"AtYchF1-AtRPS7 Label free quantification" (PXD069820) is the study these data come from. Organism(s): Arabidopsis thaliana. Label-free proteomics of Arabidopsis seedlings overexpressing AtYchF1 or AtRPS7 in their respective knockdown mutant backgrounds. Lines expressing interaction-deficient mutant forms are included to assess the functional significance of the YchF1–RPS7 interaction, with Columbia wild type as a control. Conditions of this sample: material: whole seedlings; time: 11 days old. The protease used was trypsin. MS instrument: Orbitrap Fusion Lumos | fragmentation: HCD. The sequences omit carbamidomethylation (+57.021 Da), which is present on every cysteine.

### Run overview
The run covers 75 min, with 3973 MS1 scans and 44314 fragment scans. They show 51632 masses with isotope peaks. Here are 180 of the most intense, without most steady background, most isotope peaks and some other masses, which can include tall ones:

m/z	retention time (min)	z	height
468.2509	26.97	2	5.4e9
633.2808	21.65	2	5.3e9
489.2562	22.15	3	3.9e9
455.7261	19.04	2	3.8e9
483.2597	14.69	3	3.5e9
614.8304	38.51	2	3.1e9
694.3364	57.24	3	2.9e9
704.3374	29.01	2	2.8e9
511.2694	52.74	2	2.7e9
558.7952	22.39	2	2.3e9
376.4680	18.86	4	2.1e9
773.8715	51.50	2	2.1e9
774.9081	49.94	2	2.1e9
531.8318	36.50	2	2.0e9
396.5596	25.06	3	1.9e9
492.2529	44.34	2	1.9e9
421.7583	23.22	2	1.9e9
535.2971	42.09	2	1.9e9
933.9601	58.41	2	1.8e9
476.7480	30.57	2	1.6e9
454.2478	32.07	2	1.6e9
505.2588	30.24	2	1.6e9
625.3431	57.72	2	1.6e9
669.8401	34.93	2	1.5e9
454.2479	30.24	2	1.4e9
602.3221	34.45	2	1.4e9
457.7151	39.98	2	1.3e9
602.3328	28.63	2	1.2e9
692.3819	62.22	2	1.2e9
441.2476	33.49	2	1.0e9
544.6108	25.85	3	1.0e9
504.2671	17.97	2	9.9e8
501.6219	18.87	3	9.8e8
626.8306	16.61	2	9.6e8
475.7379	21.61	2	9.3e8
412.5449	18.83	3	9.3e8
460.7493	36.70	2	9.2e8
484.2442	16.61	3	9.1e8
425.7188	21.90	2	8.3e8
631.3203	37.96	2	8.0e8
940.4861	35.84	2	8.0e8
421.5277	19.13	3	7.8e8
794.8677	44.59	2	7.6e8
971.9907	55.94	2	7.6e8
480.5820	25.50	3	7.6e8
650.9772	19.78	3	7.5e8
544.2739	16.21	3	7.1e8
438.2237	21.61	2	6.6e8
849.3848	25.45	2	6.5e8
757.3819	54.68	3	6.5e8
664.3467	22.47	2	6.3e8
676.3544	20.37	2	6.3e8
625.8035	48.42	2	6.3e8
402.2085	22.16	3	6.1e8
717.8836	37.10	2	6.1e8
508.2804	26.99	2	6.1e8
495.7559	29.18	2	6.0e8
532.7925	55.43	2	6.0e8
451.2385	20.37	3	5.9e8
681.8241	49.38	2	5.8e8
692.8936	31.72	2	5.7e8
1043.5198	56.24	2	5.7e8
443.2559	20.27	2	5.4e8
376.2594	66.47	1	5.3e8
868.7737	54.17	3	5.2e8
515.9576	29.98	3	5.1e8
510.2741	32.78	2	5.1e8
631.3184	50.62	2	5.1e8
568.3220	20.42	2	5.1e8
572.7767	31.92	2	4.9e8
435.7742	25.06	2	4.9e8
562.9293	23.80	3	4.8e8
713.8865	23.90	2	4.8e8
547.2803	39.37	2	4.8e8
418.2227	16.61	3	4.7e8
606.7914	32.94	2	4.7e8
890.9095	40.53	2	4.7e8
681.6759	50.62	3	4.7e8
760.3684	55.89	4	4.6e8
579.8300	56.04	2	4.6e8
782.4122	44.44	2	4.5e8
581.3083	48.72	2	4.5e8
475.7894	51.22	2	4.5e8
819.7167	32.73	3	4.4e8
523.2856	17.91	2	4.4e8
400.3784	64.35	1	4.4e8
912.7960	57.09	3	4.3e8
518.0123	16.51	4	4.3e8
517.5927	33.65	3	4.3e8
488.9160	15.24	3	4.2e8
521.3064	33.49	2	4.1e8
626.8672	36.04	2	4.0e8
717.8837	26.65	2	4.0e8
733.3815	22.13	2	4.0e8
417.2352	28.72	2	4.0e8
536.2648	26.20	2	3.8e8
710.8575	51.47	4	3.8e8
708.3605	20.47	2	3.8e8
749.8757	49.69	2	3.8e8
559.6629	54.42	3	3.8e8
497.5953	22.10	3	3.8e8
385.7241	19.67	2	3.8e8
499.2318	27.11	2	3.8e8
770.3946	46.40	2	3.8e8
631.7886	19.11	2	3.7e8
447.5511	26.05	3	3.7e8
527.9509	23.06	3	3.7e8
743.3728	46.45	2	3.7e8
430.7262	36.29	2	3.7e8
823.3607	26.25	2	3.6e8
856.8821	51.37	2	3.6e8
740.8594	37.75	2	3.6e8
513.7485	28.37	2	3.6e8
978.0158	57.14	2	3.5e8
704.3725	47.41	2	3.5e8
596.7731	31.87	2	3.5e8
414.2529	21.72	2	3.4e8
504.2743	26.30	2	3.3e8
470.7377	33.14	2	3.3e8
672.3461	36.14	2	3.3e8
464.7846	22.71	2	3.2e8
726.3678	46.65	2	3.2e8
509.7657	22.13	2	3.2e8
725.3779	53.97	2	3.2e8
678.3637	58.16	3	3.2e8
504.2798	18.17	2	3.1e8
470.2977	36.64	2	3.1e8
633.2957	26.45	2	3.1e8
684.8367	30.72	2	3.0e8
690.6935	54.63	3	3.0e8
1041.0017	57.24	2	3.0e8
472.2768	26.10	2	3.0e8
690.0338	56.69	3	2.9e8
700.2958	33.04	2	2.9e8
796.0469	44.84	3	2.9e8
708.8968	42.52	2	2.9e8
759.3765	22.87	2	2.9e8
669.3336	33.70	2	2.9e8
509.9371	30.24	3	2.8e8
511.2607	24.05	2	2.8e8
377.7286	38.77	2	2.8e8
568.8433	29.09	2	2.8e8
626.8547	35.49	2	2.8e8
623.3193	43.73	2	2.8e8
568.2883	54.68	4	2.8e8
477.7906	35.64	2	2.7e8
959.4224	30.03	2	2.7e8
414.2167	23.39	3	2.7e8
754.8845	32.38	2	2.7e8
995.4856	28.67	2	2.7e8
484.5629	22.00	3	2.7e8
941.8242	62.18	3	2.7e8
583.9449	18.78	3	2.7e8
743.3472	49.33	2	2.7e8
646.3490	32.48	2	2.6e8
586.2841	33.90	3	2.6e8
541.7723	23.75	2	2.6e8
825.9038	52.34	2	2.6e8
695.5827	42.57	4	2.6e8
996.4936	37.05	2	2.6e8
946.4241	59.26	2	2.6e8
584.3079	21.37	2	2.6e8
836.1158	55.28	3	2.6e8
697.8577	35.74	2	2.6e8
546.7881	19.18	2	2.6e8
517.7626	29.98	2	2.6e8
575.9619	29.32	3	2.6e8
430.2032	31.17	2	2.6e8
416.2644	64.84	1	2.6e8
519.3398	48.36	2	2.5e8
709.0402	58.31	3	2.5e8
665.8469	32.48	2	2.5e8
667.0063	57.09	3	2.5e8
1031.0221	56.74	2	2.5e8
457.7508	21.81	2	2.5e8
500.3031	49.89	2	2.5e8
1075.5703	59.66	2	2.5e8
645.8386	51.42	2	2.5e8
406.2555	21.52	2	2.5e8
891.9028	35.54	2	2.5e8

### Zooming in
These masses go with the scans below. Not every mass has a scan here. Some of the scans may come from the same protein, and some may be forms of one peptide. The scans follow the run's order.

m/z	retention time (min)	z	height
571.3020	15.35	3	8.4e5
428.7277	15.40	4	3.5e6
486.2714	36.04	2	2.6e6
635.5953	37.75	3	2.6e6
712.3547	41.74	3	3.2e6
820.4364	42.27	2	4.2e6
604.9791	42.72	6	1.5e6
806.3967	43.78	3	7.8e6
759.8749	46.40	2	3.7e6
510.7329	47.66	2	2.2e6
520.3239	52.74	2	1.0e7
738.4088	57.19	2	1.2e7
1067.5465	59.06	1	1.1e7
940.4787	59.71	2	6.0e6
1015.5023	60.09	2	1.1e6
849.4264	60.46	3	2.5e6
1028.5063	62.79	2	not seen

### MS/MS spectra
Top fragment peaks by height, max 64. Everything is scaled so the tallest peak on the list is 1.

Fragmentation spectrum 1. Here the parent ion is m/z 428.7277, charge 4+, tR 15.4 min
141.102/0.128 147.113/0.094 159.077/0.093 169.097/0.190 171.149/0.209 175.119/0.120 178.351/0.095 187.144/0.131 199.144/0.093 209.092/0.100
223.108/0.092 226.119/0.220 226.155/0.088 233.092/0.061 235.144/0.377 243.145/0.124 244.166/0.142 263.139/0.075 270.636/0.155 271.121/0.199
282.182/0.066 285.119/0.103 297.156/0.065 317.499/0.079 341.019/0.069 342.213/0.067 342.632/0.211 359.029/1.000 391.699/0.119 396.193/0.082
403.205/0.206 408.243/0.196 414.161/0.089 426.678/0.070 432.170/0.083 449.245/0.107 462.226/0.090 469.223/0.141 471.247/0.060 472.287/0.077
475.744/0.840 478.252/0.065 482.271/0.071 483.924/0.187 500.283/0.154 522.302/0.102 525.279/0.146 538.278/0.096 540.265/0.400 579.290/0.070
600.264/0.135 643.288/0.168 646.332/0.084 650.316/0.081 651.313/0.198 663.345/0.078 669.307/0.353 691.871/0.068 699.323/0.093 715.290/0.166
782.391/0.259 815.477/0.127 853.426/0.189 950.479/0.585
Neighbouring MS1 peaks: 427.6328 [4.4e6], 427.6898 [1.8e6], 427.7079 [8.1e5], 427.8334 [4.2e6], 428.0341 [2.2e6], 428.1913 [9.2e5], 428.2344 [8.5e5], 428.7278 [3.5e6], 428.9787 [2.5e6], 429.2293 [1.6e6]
Fragment matches: int(PA-28) at 141.102; int(SA) at 159.077; int(PA) at 169.097; y1 at 175.119; a2 at 235.144; int(NK) at 243.145; b2 at 263.139; y4^2 at 270.636; int(PAL) at 282.182; y8^3 at 317.499; int(NKV) at 342.213; y6^2 at 391.699; y3 at 403.205; y8^2 at 475.744; y13^3 at 483.924; b10^2 at 522.302; y9^2 at 525.279; y14^3 at 538.278; y4 at 540.265; b6 at 663.345; y5 at 669.307; y6 at 782.391; y7 at 853.426; y8 at 950.479
Proposed peptides:
  VYSANKVPALEHNNR (confidence 99%)
Protein: Glutathione S-transferase L2, chloroplastic (GSTL2, Q9M2W2)

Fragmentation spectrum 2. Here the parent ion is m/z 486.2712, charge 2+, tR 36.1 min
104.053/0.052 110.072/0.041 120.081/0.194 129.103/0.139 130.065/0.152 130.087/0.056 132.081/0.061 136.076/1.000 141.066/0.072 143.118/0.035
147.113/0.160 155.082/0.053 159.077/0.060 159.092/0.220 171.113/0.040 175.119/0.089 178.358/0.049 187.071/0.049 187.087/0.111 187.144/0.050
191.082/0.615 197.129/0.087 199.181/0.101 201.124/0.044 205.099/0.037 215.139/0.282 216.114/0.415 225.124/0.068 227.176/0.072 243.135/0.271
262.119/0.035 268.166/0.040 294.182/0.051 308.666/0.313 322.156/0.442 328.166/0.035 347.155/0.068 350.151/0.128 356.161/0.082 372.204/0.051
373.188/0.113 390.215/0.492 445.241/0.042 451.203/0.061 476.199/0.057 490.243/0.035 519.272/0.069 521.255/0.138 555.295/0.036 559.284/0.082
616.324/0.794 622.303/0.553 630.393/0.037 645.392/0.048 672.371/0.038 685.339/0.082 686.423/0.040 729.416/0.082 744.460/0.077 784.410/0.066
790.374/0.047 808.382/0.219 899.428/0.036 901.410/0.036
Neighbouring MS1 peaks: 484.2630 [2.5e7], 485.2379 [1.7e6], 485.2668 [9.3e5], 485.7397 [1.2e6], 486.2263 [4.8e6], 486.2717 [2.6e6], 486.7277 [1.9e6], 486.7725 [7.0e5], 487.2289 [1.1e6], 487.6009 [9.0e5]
Fragment matches: y1 at 175.119; a2 at 215.139; b2-18 at 225.124; b2 at 243.135; y5^2 at 308.666; y4 at 519.272; y5 at 616.324; y6 at 729.416
Proposed peptides:
  ELIPCIAR (confidence 95%)
Protein: 2-dehydro-3-deoxyphosphooctonate aldolase 1 (KDSA1, Q9AV97) (or a close relative)
Probable second peptide in the scan: KPTVIFVLGGPGSGK [z=3] - y1 at 147.113; y5 at 445.241; y7 at 559.284; y8 at 672.371; b6 at 686.423

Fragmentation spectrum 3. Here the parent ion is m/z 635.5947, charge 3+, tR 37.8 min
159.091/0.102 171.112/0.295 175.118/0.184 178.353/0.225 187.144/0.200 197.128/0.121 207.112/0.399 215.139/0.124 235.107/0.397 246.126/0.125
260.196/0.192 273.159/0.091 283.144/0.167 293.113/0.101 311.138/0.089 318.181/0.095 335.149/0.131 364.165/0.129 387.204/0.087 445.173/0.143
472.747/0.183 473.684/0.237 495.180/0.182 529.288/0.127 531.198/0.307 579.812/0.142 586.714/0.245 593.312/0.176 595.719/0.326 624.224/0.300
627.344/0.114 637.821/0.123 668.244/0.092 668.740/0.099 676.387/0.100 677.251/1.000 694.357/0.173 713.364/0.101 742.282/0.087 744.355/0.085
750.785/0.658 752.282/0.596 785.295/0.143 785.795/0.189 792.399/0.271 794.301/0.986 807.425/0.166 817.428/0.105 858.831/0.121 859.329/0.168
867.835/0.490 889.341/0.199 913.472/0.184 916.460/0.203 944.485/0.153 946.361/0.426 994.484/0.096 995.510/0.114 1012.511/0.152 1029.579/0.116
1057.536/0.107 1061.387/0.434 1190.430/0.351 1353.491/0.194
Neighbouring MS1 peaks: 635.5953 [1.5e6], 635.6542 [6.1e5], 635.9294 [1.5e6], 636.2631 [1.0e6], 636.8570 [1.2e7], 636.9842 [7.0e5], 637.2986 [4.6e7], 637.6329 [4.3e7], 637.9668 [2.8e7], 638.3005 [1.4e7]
Fragment matches: b2 at 171.112; y1 at 175.118; int(FS-28) at 207.112; int(FS) at 235.107; int(FY-28) at 283.144; int(YE) at 293.113; int(FY) at 311.138; b3 at 318.181; y2 at 335.149; b4-18 at 387.204; y6^2 at 445.173; y7^2 at 473.684; y3 at 495.180; y8^2 at 531.198; y9-18^2 at 586.714; y9^2 at 595.719; y4 at 624.224; y10-18^2 at 668.244; y10-17^2 at 668.740; y10^2 at 677.251; y11^2 at 750.785; y5 at 752.282; y12-18^2 at 785.295; y12-17^2 at 785.795; y12^2 at 794.301; y13-18^2 at 858.831; y13-17^2 at 859.329; y13^2 at 867.835; y6 at 889.341; y7 at 946.361; y8 at 1061.387; y9 at 1190.430; y10 at 1353.491
Proposed peptides:
  GLFSFYEDGHQECCR (confidence 99%)
Protein: 5'-adenylylsulfate reductase 3, chloroplastic (APR3, P92980) (or a close relative)

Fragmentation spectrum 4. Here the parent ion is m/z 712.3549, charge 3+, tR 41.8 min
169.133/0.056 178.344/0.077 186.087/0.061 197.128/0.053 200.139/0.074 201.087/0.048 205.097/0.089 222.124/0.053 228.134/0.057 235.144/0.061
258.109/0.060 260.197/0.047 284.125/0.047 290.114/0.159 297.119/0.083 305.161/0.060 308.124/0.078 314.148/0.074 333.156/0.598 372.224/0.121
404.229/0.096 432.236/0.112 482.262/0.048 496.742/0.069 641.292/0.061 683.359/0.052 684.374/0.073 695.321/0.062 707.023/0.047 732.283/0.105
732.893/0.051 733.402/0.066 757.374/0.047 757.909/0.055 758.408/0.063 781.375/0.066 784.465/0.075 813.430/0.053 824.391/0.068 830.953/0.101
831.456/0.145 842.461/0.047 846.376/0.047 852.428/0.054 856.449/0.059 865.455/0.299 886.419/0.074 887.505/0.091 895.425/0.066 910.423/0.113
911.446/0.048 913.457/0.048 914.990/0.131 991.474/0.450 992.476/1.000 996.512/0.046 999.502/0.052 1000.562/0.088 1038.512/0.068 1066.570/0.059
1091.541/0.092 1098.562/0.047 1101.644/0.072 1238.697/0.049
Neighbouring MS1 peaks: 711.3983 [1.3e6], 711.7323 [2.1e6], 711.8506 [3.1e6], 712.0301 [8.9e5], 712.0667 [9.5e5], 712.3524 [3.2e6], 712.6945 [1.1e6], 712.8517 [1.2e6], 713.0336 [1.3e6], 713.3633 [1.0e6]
Fragment matches: b2 at 201.087; b3-18 at 297.119; y4 at 372.224; y13^2 at 683.359; y14^2 at 732.893; y16^2 at 830.953; y16^2 M+1 at 831.456; y10 at 1066.570
Proposed peptides:
  EANCPVVADITHSLQQPAGK (confidence 90%)
Protein: 2-dehydro-3-deoxyphosphooctonate aldolase 1 (KDSA1, Q9AV97)
Probable second peptide in the scan: KAEEEAVEIVKEGFETAEK [z=3] - b2 at 200.139; b7 at 757.374; y7 at 781.375; b8 at 886.419; b9 at 999.502; y9 at 1038.512; b10 at 1098.562

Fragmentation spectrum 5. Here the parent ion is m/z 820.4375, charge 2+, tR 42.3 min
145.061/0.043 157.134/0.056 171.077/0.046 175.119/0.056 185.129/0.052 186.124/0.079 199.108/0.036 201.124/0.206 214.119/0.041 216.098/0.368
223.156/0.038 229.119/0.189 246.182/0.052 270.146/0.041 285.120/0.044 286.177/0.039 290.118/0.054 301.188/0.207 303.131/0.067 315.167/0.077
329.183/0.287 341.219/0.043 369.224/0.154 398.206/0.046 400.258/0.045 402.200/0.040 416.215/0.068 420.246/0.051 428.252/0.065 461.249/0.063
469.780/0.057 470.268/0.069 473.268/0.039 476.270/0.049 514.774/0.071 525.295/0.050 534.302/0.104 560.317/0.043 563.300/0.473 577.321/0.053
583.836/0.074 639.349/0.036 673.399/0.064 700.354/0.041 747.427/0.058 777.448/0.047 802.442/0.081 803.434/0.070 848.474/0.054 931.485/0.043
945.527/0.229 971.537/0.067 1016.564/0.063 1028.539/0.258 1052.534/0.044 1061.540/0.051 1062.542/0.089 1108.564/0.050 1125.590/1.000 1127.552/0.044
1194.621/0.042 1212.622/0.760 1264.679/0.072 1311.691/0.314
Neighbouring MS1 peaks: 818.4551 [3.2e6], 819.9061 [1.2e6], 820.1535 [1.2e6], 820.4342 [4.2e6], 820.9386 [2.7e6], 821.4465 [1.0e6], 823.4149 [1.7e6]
Fragment matches: b2 at 145.061; int(AI-28) at 157.134; y1 at 175.119; int(AI) at 185.129; b3 at 216.098; a4 at 301.188; b4 at 329.183; int(GAIV) at 341.219; a5 at 400.258; b5 at 428.252; y5 at 461.249; y10^2 at 514.774; y6 at 560.317; y11^2 at 563.300; y7 at 673.399; y8 at 802.442; y9 at 931.485; y10 at 1028.539; b11-18 at 1062.542; y11-17 at 1108.564; y11 at 1125.590; y12-18 at 1194.621; y12 at 1212.622; y13 at 1311.691
Proposed peptides:
  SGAIVSPPEELVAAGSR (confidence 99%)
Protein: hypothetical protein (At5g19140, A0A178UAU4)

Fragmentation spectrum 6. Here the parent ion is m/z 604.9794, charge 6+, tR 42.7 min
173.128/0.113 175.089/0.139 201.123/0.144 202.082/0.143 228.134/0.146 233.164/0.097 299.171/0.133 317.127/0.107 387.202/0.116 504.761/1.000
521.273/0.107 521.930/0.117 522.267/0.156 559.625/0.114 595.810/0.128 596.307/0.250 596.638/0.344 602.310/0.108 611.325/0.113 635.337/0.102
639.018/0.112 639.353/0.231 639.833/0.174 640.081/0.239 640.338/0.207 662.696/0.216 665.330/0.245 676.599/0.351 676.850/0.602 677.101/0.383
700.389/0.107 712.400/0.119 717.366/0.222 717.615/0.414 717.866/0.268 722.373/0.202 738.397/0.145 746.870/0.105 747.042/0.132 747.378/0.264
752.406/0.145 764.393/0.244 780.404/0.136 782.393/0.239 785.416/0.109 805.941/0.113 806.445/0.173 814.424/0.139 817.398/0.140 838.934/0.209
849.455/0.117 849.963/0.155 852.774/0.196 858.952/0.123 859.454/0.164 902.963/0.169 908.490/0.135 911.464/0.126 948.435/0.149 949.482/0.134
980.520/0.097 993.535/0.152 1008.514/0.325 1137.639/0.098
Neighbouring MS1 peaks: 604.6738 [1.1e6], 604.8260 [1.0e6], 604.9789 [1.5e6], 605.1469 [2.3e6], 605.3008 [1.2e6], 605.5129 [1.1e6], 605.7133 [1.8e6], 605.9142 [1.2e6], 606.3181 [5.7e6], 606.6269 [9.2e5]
Fragment matches: b10-18^2 at 521.273; y13^3 at 521.930; y13^3 M+1 at 522.267; y14^3 at 559.625; y15^3 at 602.310; y16^3 at 635.337; y12^2 at 746.870; y19^3 at 747.042; y19^3 M+1 at 747.378; y13^2 at 782.393; y14^2 at 838.934; y15^2 at 902.963
Proposed peptides:
  FVEKNPSAVSVQVGDYVQLAYSHHNESPLRPR with an M+1 precursor (confidence 55%)
Protein: hypothetical protein (At5g19140, A0A178UAU4), if the peptide is right

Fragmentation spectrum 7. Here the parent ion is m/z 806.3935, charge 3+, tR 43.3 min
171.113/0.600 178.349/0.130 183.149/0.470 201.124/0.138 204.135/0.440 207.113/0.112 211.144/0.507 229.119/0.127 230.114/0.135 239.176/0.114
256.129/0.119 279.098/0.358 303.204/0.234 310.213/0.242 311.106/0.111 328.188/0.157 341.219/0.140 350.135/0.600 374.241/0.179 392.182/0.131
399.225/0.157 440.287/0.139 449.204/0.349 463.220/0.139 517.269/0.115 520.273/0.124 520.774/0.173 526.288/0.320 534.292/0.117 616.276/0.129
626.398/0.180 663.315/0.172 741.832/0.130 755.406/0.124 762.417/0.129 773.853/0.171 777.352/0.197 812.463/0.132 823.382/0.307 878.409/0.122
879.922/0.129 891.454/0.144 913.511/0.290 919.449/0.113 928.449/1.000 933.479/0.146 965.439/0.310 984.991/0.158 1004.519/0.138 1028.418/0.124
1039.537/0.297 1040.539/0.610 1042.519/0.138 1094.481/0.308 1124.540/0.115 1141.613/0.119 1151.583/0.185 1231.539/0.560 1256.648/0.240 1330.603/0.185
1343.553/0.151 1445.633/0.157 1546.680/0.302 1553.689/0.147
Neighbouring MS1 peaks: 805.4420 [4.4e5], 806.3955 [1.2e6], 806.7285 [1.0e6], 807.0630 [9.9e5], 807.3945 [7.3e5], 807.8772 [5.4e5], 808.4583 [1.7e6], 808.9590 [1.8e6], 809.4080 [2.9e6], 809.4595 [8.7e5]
Fragment matches: b2 at 171.113; int(LP-28) at 183.149; int(VT) at 201.124; y2 at 204.135; int(LP) at 211.144; int(DL) at 229.119; int(YD) at 279.098; y3 at 303.204; int(PIV) at 310.213; int(AYD) at 350.135; y4 at 374.241; int(YDL) at 392.182; b4 at 449.204; int(AYDL) at 463.220; int(PIVTD) at 526.288; y11^2 at 616.276; y6 at 663.315; y14^2 at 773.853; y15^2 at 823.382; y8 at 878.409; y16^2 at 879.922; y17-18^2 at 919.449; y17^2 at 928.449; y9 at 965.439; y18^2 at 984.991; y10 at 1094.481; y11 at 1231.539; y12 at 1330.603; y13 at 1445.633; y14 at 1546.680
Proposed peptides:
  VAYDLPIVTDVHESSQCEAVGK (confidence 99%)
Protein: 2-dehydro-3-deoxyphosphooctonate aldolase 1 (KDSA1, Q9AV97)
Probable second peptide in the scan: TPGVDDITGEPLIQR [z=2] - b3 at 256.129; y5 at 626.398; y7 at 812.463; y8 at 913.511; y11 at 1256.648

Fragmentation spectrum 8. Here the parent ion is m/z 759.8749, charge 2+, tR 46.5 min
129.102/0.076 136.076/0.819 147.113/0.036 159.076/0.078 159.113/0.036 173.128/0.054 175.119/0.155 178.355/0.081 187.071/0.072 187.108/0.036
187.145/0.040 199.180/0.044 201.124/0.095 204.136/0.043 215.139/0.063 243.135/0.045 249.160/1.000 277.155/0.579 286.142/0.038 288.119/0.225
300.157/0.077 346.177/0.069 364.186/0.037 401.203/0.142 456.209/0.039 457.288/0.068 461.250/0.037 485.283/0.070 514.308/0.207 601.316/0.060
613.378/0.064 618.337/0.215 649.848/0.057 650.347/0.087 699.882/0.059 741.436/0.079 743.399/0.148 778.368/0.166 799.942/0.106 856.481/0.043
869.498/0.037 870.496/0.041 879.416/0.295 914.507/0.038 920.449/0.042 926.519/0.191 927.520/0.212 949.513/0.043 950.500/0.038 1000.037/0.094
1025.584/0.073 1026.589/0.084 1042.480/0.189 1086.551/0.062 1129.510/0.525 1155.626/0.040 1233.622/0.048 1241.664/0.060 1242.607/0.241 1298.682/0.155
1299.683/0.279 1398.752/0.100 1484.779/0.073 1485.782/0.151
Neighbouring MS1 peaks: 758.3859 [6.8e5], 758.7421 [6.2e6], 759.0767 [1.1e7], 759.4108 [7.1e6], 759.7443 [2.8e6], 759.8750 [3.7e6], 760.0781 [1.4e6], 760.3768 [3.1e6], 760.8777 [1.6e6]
Fragment matches: immonium Y at 136.076; int(IS-28) at 173.128; y1 at 175.119; int(IS) at 201.124; a2 at 249.160; b2 at 277.155; int(YIS-18) at 346.177; int(YIS) at 364.186; y5-17 at 601.316; y5 at 618.337; y6 at 778.368; y7 at 879.416; y8 at 1042.480; y9 at 1129.510; y10 at 1242.607
Proposed peptides:
  LYISYTCPFAQR (confidence 99%)
Protein: Glutathione S-transferase L2, chloroplastic (GSTL2, Q9M2W2) (or a close relative)
Probable second peptide in the scan: YLTGEIISVGSEVGQQVGPGKR [z=3] - y4 at 457.288; y5 at 514.308; y6 at 613.378; y7 at 741.436; y8 at 869.498; y9 at 926.519; y10 at 1025.584; y12 at 1241.664; y13 at 1298.682; y15 at 1484.779

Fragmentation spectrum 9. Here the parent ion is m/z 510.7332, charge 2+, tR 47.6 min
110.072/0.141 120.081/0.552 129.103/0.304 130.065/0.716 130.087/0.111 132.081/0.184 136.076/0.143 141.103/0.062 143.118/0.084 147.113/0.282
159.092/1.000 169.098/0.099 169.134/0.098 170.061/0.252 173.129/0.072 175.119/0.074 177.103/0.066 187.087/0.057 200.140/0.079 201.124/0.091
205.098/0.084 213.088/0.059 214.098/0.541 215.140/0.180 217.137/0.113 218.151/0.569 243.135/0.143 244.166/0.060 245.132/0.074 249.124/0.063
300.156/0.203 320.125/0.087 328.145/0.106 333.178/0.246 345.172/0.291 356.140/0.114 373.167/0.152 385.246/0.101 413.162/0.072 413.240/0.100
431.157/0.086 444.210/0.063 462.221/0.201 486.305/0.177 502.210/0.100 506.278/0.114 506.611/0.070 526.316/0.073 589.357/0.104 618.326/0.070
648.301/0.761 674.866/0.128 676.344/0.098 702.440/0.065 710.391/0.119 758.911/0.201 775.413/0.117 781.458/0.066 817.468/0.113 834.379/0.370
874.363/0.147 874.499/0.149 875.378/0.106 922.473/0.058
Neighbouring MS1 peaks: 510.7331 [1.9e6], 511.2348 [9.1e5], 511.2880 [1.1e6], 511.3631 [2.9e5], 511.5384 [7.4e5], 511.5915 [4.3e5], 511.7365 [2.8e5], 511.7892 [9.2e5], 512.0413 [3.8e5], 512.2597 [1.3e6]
Fragment matches: y1-18 at 129.103; y1-17 at 130.087; y1 at 147.113; immonium W at 159.092; y2-18 at 200.140; y2-17 at 201.124; y2 at 218.151; y3 at 333.178; a2 at 345.172; b2 at 373.167; int(WED) at 431.157; y4-18 at 444.210; y4 at 462.221; int(WWE) at 502.210; y5 at 648.301; y6 at 834.379
Proposed peptides:
  WWWEDAK (confidence 99%)
Protein: 5'-adenylylsulfate reductase 3, chloroplastic (APR3, P92980) (or a close relative)

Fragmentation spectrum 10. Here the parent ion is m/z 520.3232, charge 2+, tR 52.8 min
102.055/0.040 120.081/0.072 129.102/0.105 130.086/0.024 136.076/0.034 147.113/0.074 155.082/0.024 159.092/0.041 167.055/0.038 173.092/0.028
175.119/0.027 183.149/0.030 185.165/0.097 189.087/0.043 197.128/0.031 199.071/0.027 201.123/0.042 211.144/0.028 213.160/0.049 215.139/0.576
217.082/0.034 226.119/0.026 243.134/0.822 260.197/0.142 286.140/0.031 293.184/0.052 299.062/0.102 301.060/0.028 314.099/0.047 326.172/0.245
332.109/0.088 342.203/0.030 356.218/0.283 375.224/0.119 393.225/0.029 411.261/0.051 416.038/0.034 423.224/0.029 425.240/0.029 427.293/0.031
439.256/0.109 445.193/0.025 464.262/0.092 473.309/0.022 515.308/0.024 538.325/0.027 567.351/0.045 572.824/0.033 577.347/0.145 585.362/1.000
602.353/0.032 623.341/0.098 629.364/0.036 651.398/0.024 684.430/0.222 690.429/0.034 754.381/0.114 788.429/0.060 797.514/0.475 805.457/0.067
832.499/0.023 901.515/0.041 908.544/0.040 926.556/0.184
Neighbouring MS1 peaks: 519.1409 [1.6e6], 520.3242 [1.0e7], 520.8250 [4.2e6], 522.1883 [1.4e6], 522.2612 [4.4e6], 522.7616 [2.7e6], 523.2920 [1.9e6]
Fragment matches: immonium E at 102.055; y1-18 at 129.102; y1-17 at 130.086; y1 at 147.113; int(PI-28) at 183.149; int(LV-28) at 185.165; int(VP) at 197.128; int(PI) at 211.144; int(LV) at 213.160; a2 at 215.139; b2 at 243.134; y2 at 260.197; y5^2 at 293.184; int(PID) at 326.172; int(ELV) at 342.203; b3 at 356.218; y3 at 375.224; int(VPID) at 425.240; int(ELVP) at 439.256; y5-18 at 567.351; y5 at 585.362; y6 at 684.430; y7 at 797.514; y8-18 at 908.544; y8 at 926.556
Proposed peptides:
  IELVPIDLK (confidence 99%)
Protein: Glutathione S-transferase L2, chloroplastic (GSTL2, Q9M2W2)

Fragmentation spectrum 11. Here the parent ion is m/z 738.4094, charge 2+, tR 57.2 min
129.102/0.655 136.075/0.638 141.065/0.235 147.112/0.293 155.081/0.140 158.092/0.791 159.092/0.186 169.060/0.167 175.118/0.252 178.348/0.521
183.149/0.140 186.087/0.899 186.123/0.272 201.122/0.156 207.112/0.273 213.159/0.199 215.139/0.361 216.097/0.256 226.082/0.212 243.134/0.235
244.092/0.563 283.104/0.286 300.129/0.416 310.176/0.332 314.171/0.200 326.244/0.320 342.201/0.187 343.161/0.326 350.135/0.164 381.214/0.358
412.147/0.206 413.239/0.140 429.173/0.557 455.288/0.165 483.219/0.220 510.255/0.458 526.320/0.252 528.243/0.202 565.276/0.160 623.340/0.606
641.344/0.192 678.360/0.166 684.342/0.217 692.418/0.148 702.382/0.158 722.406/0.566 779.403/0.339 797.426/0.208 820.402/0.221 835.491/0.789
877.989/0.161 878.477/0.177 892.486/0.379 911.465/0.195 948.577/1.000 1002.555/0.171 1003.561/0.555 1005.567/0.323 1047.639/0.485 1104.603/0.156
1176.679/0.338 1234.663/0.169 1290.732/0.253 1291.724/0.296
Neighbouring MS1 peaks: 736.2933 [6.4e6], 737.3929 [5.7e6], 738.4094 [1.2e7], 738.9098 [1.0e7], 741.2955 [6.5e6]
Fragment matches: y1-18 at 129.102; immonium Y at 136.075; y1 at 147.112; a2 at 158.092; b2-17 at 169.060; b2 at 186.087; int(VL) at 213.159; int(IE-28) at 215.139; int(NE-28) at 216.097; int(NE-18) at 226.082; int(IE) at 243.134; int(NE) at 244.092; b3-17 at 283.104; b3 at 300.129; y2 at 310.176; int(IEA) at 314.171; int(VLL) at 326.244; int(EVL) at 342.201; int(NEV) at 343.161; y3 at 381.214; b4-17 at 412.147; int(VIEA) at 413.239; b4 at 429.173; int(EVLL) at 455.288; y4 at 510.255; b5 at 528.243; y5 at 623.340; y6 at 722.406; y7 at 835.491; y8 at 948.577; y9 at 1047.639; y10 at 1176.679; y11 at 1290.732
Proposed peptides:
  NANEVLLVIEAYK (confidence 99%)
Protein: hypothetical protein (At5g19140, A0A178UAU4)

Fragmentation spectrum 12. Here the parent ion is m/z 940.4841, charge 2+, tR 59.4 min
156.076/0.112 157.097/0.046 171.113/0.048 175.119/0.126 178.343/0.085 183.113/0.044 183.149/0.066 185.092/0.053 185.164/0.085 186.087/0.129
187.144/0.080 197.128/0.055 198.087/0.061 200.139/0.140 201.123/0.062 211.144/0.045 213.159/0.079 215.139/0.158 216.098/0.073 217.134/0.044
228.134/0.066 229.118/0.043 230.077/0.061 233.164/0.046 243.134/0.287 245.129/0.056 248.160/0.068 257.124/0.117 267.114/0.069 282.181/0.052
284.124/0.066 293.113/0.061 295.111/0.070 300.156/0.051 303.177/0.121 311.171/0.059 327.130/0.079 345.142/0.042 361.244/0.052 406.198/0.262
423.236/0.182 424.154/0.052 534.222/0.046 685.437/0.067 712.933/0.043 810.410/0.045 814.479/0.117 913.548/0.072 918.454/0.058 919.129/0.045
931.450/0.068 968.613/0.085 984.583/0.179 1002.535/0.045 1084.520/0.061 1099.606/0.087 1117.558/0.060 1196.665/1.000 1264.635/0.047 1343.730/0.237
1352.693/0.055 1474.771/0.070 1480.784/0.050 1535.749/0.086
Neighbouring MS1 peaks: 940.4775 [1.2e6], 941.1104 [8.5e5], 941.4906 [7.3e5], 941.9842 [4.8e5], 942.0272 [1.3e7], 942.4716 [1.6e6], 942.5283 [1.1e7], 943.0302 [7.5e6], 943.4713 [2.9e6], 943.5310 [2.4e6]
Fragment matches: int(AV) at 171.113; y1 at 175.119; int(LV-28) at 185.164; int(VQ-28) at 200.139; int(VE-28) at 201.123; int(LV) at 213.159; a2 at 215.139; int(FP-28) at 217.134; int(VQ) at 228.134; int(VE) at 229.118; b2 at 243.134; int(FP) at 245.129; int(YM-28) at 267.114; int(PDA) at 284.124; int(EY) at 293.113; int(YM) at 295.111; int(AVE) at 300.156; b3 at 406.198; int(EYM) at 424.154; y6 at 685.437; y14-18^2 at 810.410; y7 at 814.479; y8 at 913.548; y9 at 984.583; y10 at 1099.606; y11 at 1196.665; y12 at 1343.730; y13 at 1474.771
Proposed peptides:
  IEYMFPDAVEVQALVR (confidence 99%)
Protein: 5'-adenylylsulfate reductase 3, chloroplastic (APR3, P92980) (or a close relative)

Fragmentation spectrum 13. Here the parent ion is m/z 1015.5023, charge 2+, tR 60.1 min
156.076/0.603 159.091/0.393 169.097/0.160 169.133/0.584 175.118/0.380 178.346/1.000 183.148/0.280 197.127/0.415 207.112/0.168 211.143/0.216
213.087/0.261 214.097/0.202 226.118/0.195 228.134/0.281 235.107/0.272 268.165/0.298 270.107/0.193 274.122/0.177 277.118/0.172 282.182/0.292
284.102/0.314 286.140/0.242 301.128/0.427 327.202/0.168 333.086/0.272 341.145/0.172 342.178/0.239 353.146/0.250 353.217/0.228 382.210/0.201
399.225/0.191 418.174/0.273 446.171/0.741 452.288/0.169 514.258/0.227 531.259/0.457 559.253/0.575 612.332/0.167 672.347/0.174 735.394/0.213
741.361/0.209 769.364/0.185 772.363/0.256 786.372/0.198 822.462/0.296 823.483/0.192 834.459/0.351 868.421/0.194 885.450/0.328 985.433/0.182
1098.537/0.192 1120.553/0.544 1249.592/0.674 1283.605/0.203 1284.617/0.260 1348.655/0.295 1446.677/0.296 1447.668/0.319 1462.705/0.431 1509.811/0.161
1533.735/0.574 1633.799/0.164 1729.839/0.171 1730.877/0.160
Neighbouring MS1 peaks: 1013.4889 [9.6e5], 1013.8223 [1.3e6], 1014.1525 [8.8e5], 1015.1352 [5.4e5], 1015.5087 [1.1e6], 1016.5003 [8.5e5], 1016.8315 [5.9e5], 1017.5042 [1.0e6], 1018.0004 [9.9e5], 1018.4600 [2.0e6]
Fragment matches: immonium W at 159.091; y1 at 175.118; int(PVA) at 268.165; b2-17 at 284.102; int(VEG) at 286.140; b2 at 301.128; int(NPVA) at 382.210; y5 at 735.394; y6 at 834.459; y9 at 1120.553; y10 at 1249.592; y11 at 1348.655; y12 at 1462.705; y13 at 1533.735; y15 at 1729.839
Proposed peptides:
  WNPVANVEGNDVWNFLR (confidence 99%)
Protein: 5'-adenylylsulfate reductase 3, chloroplastic (APR3, P92980) (or a close relative)

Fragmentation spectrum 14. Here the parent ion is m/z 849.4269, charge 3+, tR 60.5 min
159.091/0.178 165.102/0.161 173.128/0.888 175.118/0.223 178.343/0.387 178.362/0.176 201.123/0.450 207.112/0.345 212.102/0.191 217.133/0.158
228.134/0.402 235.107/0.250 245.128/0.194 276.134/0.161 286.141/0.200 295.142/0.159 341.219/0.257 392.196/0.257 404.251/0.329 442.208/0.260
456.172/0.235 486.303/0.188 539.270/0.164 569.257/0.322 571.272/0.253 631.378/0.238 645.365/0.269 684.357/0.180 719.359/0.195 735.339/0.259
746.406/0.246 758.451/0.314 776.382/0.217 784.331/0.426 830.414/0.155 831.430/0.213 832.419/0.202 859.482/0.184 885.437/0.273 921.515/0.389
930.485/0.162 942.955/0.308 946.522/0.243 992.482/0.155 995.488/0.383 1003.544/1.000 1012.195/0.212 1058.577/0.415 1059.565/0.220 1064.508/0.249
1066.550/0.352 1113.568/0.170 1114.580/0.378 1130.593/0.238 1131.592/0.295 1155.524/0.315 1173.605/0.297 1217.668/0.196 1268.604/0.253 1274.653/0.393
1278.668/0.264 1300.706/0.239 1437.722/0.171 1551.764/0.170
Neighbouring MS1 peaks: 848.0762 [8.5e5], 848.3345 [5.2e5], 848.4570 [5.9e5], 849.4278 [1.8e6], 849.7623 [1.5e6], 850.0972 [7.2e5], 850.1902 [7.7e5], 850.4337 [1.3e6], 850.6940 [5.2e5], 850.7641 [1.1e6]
Fragment matches: a2 at 207.112; b2 at 235.107; int(FGA) at 276.134; y4 at 404.251; b10-18^2 at 569.257; y6 at 631.378; b7 at 735.339; y7 at 746.406; y14^2 at 776.382; b8-18 at 830.414; y8 at 859.482; y9 at 946.522; b9 at 995.488; y10 at 1003.544; y11-18 at 1113.568; y11-17 at 1114.580; y11 at 1131.592; b10 at 1155.524; b11 at 1268.604; y12 at 1278.668; y14 at 1551.764
Proposed peptides:
  SFGAKDEIFCLFQGSLDNLGSLK (confidence 99%)
Protein: hypothetical protein (At5g19140, A0A178UAU4)

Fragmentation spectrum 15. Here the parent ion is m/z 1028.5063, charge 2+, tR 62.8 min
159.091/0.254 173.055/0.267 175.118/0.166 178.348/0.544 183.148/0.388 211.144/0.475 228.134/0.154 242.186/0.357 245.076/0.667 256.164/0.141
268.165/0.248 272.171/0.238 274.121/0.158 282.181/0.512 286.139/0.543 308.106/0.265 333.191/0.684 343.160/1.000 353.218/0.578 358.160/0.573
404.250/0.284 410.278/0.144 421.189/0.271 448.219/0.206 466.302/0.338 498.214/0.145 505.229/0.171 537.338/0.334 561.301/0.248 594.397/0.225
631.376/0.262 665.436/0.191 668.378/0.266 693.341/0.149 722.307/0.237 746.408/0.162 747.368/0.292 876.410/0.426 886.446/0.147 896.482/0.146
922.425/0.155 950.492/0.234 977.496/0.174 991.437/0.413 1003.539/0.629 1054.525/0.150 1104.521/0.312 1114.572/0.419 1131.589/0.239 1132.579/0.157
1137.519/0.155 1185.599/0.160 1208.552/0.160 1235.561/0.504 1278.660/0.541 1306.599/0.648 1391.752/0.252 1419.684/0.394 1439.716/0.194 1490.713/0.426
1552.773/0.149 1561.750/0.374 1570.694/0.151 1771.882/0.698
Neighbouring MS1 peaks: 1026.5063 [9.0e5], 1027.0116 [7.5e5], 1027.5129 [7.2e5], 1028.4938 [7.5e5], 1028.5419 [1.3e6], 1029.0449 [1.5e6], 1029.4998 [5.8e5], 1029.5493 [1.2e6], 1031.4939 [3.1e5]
Against scan 14, this peptide measures about 490.26 Da lighter. The peaks in common include scan 14's y4, y6, y7, y10, y11 and y12. Shifted by that mass: that scan's b7 to 245.076 (b2 here), b9 to 505.229 (b4 here).
Fragment matches: y2-18 at 242.186; b2 at 245.076; int(LDN) at 343.160; b3 at 358.160; y4 at 404.250; int(IFC) at 421.189; b4 at 505.229; y6 at 631.376; y7 at 746.408; y10 at 1003.539; y11-17 at 1114.572; y11 at 1131.589; y12 at 1278.660; y13 at 1391.752
Proposed peptides:
  DEIFCLFQGSLDNLGSLK (confidence 99%)
Protein: hypothetical protein (At5g19140, A0A178UAU4)

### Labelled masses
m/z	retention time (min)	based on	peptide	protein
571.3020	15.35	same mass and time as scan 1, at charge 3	VYSANKVPALEHNNR	GSTL2
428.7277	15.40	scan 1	VYSANKVPALEHNNR	GSTL2
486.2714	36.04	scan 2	ELIPCIAR	KDSA1 (or a close relative)
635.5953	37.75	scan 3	GLFSFYEDGHQECCR	APR3 (or a close relative)
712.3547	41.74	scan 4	EANCPVVADITHSLQQPAGK	KDSA1
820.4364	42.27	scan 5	SGAIVSPPEELVAAGSR	hypothetical protein (A0A178UAU4)
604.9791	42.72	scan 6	FVEKNPSAVSVQVGDYVQLAYSHHNESPLRPR with an M+1 precursor (uncertain)	hypothetical protein (A0A178UAU4), if the peptide is right
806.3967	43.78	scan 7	VAYDLPIVTDVHESSQCEAVGK	KDSA1
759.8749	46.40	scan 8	LYISYTCPFAQR	GSTL2 (or a close relative)
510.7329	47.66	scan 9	WWWEDAK	APR3 (or a close relative)
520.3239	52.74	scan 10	IELVPIDLK	GSTL2
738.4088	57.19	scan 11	NANEVLLVIEAYK	hypothetical protein (A0A178UAU4)
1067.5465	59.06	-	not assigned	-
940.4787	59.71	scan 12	IEYMFPDAVEVQALVR	APR3 (or a close relative)
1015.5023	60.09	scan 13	WNPVANVEGNDVWNFLR	APR3 (or a close relative)
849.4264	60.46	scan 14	SFGAKDEIFCLFQGSLDNLGSLK	hypothetical protein (A0A178UAU4)
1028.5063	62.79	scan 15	DEIFCLFQGSLDNLGSLK	hypothetical protein (A0A178UAU4)

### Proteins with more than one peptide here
- Scans 1, 8 and 10: 3 peptides of Glutathione S-transferase L2, chloroplastic (GSTL2, Q9M2W2). These scans cover residues 83-94, 108-116 and 126-140 of its 292 residues. 1 of the peptides could also come from a close relative.
- Scans 2, 4 and 7: 3 peptides of 2-dehydro-3-deoxyphosphooctonate aldolase 1 (KDSA1, Q9AV97). These scans cover residues 84-105, 187-206 and 220-227 of its 290 residues. 1 of the peptides could also come from a close relative.
- Scans 3, 9, 12 and 13: 4 peptides of 5'-adenylylsulfate reductase 3, chloroplastic (APR3, P92980). These scans cover residues 164-179, 182-196, 251-267 and 304-310 of its 458 residues. Each could also come from a close relative.
- Scans 5, 11, 14 and 15: 4 peptides of hypothetical protein (At5g19140, A0A178UAU4). These scans cover residues 6-22, 69-91 and 99-111 of its 234 residues. Scan 6 may belong here too.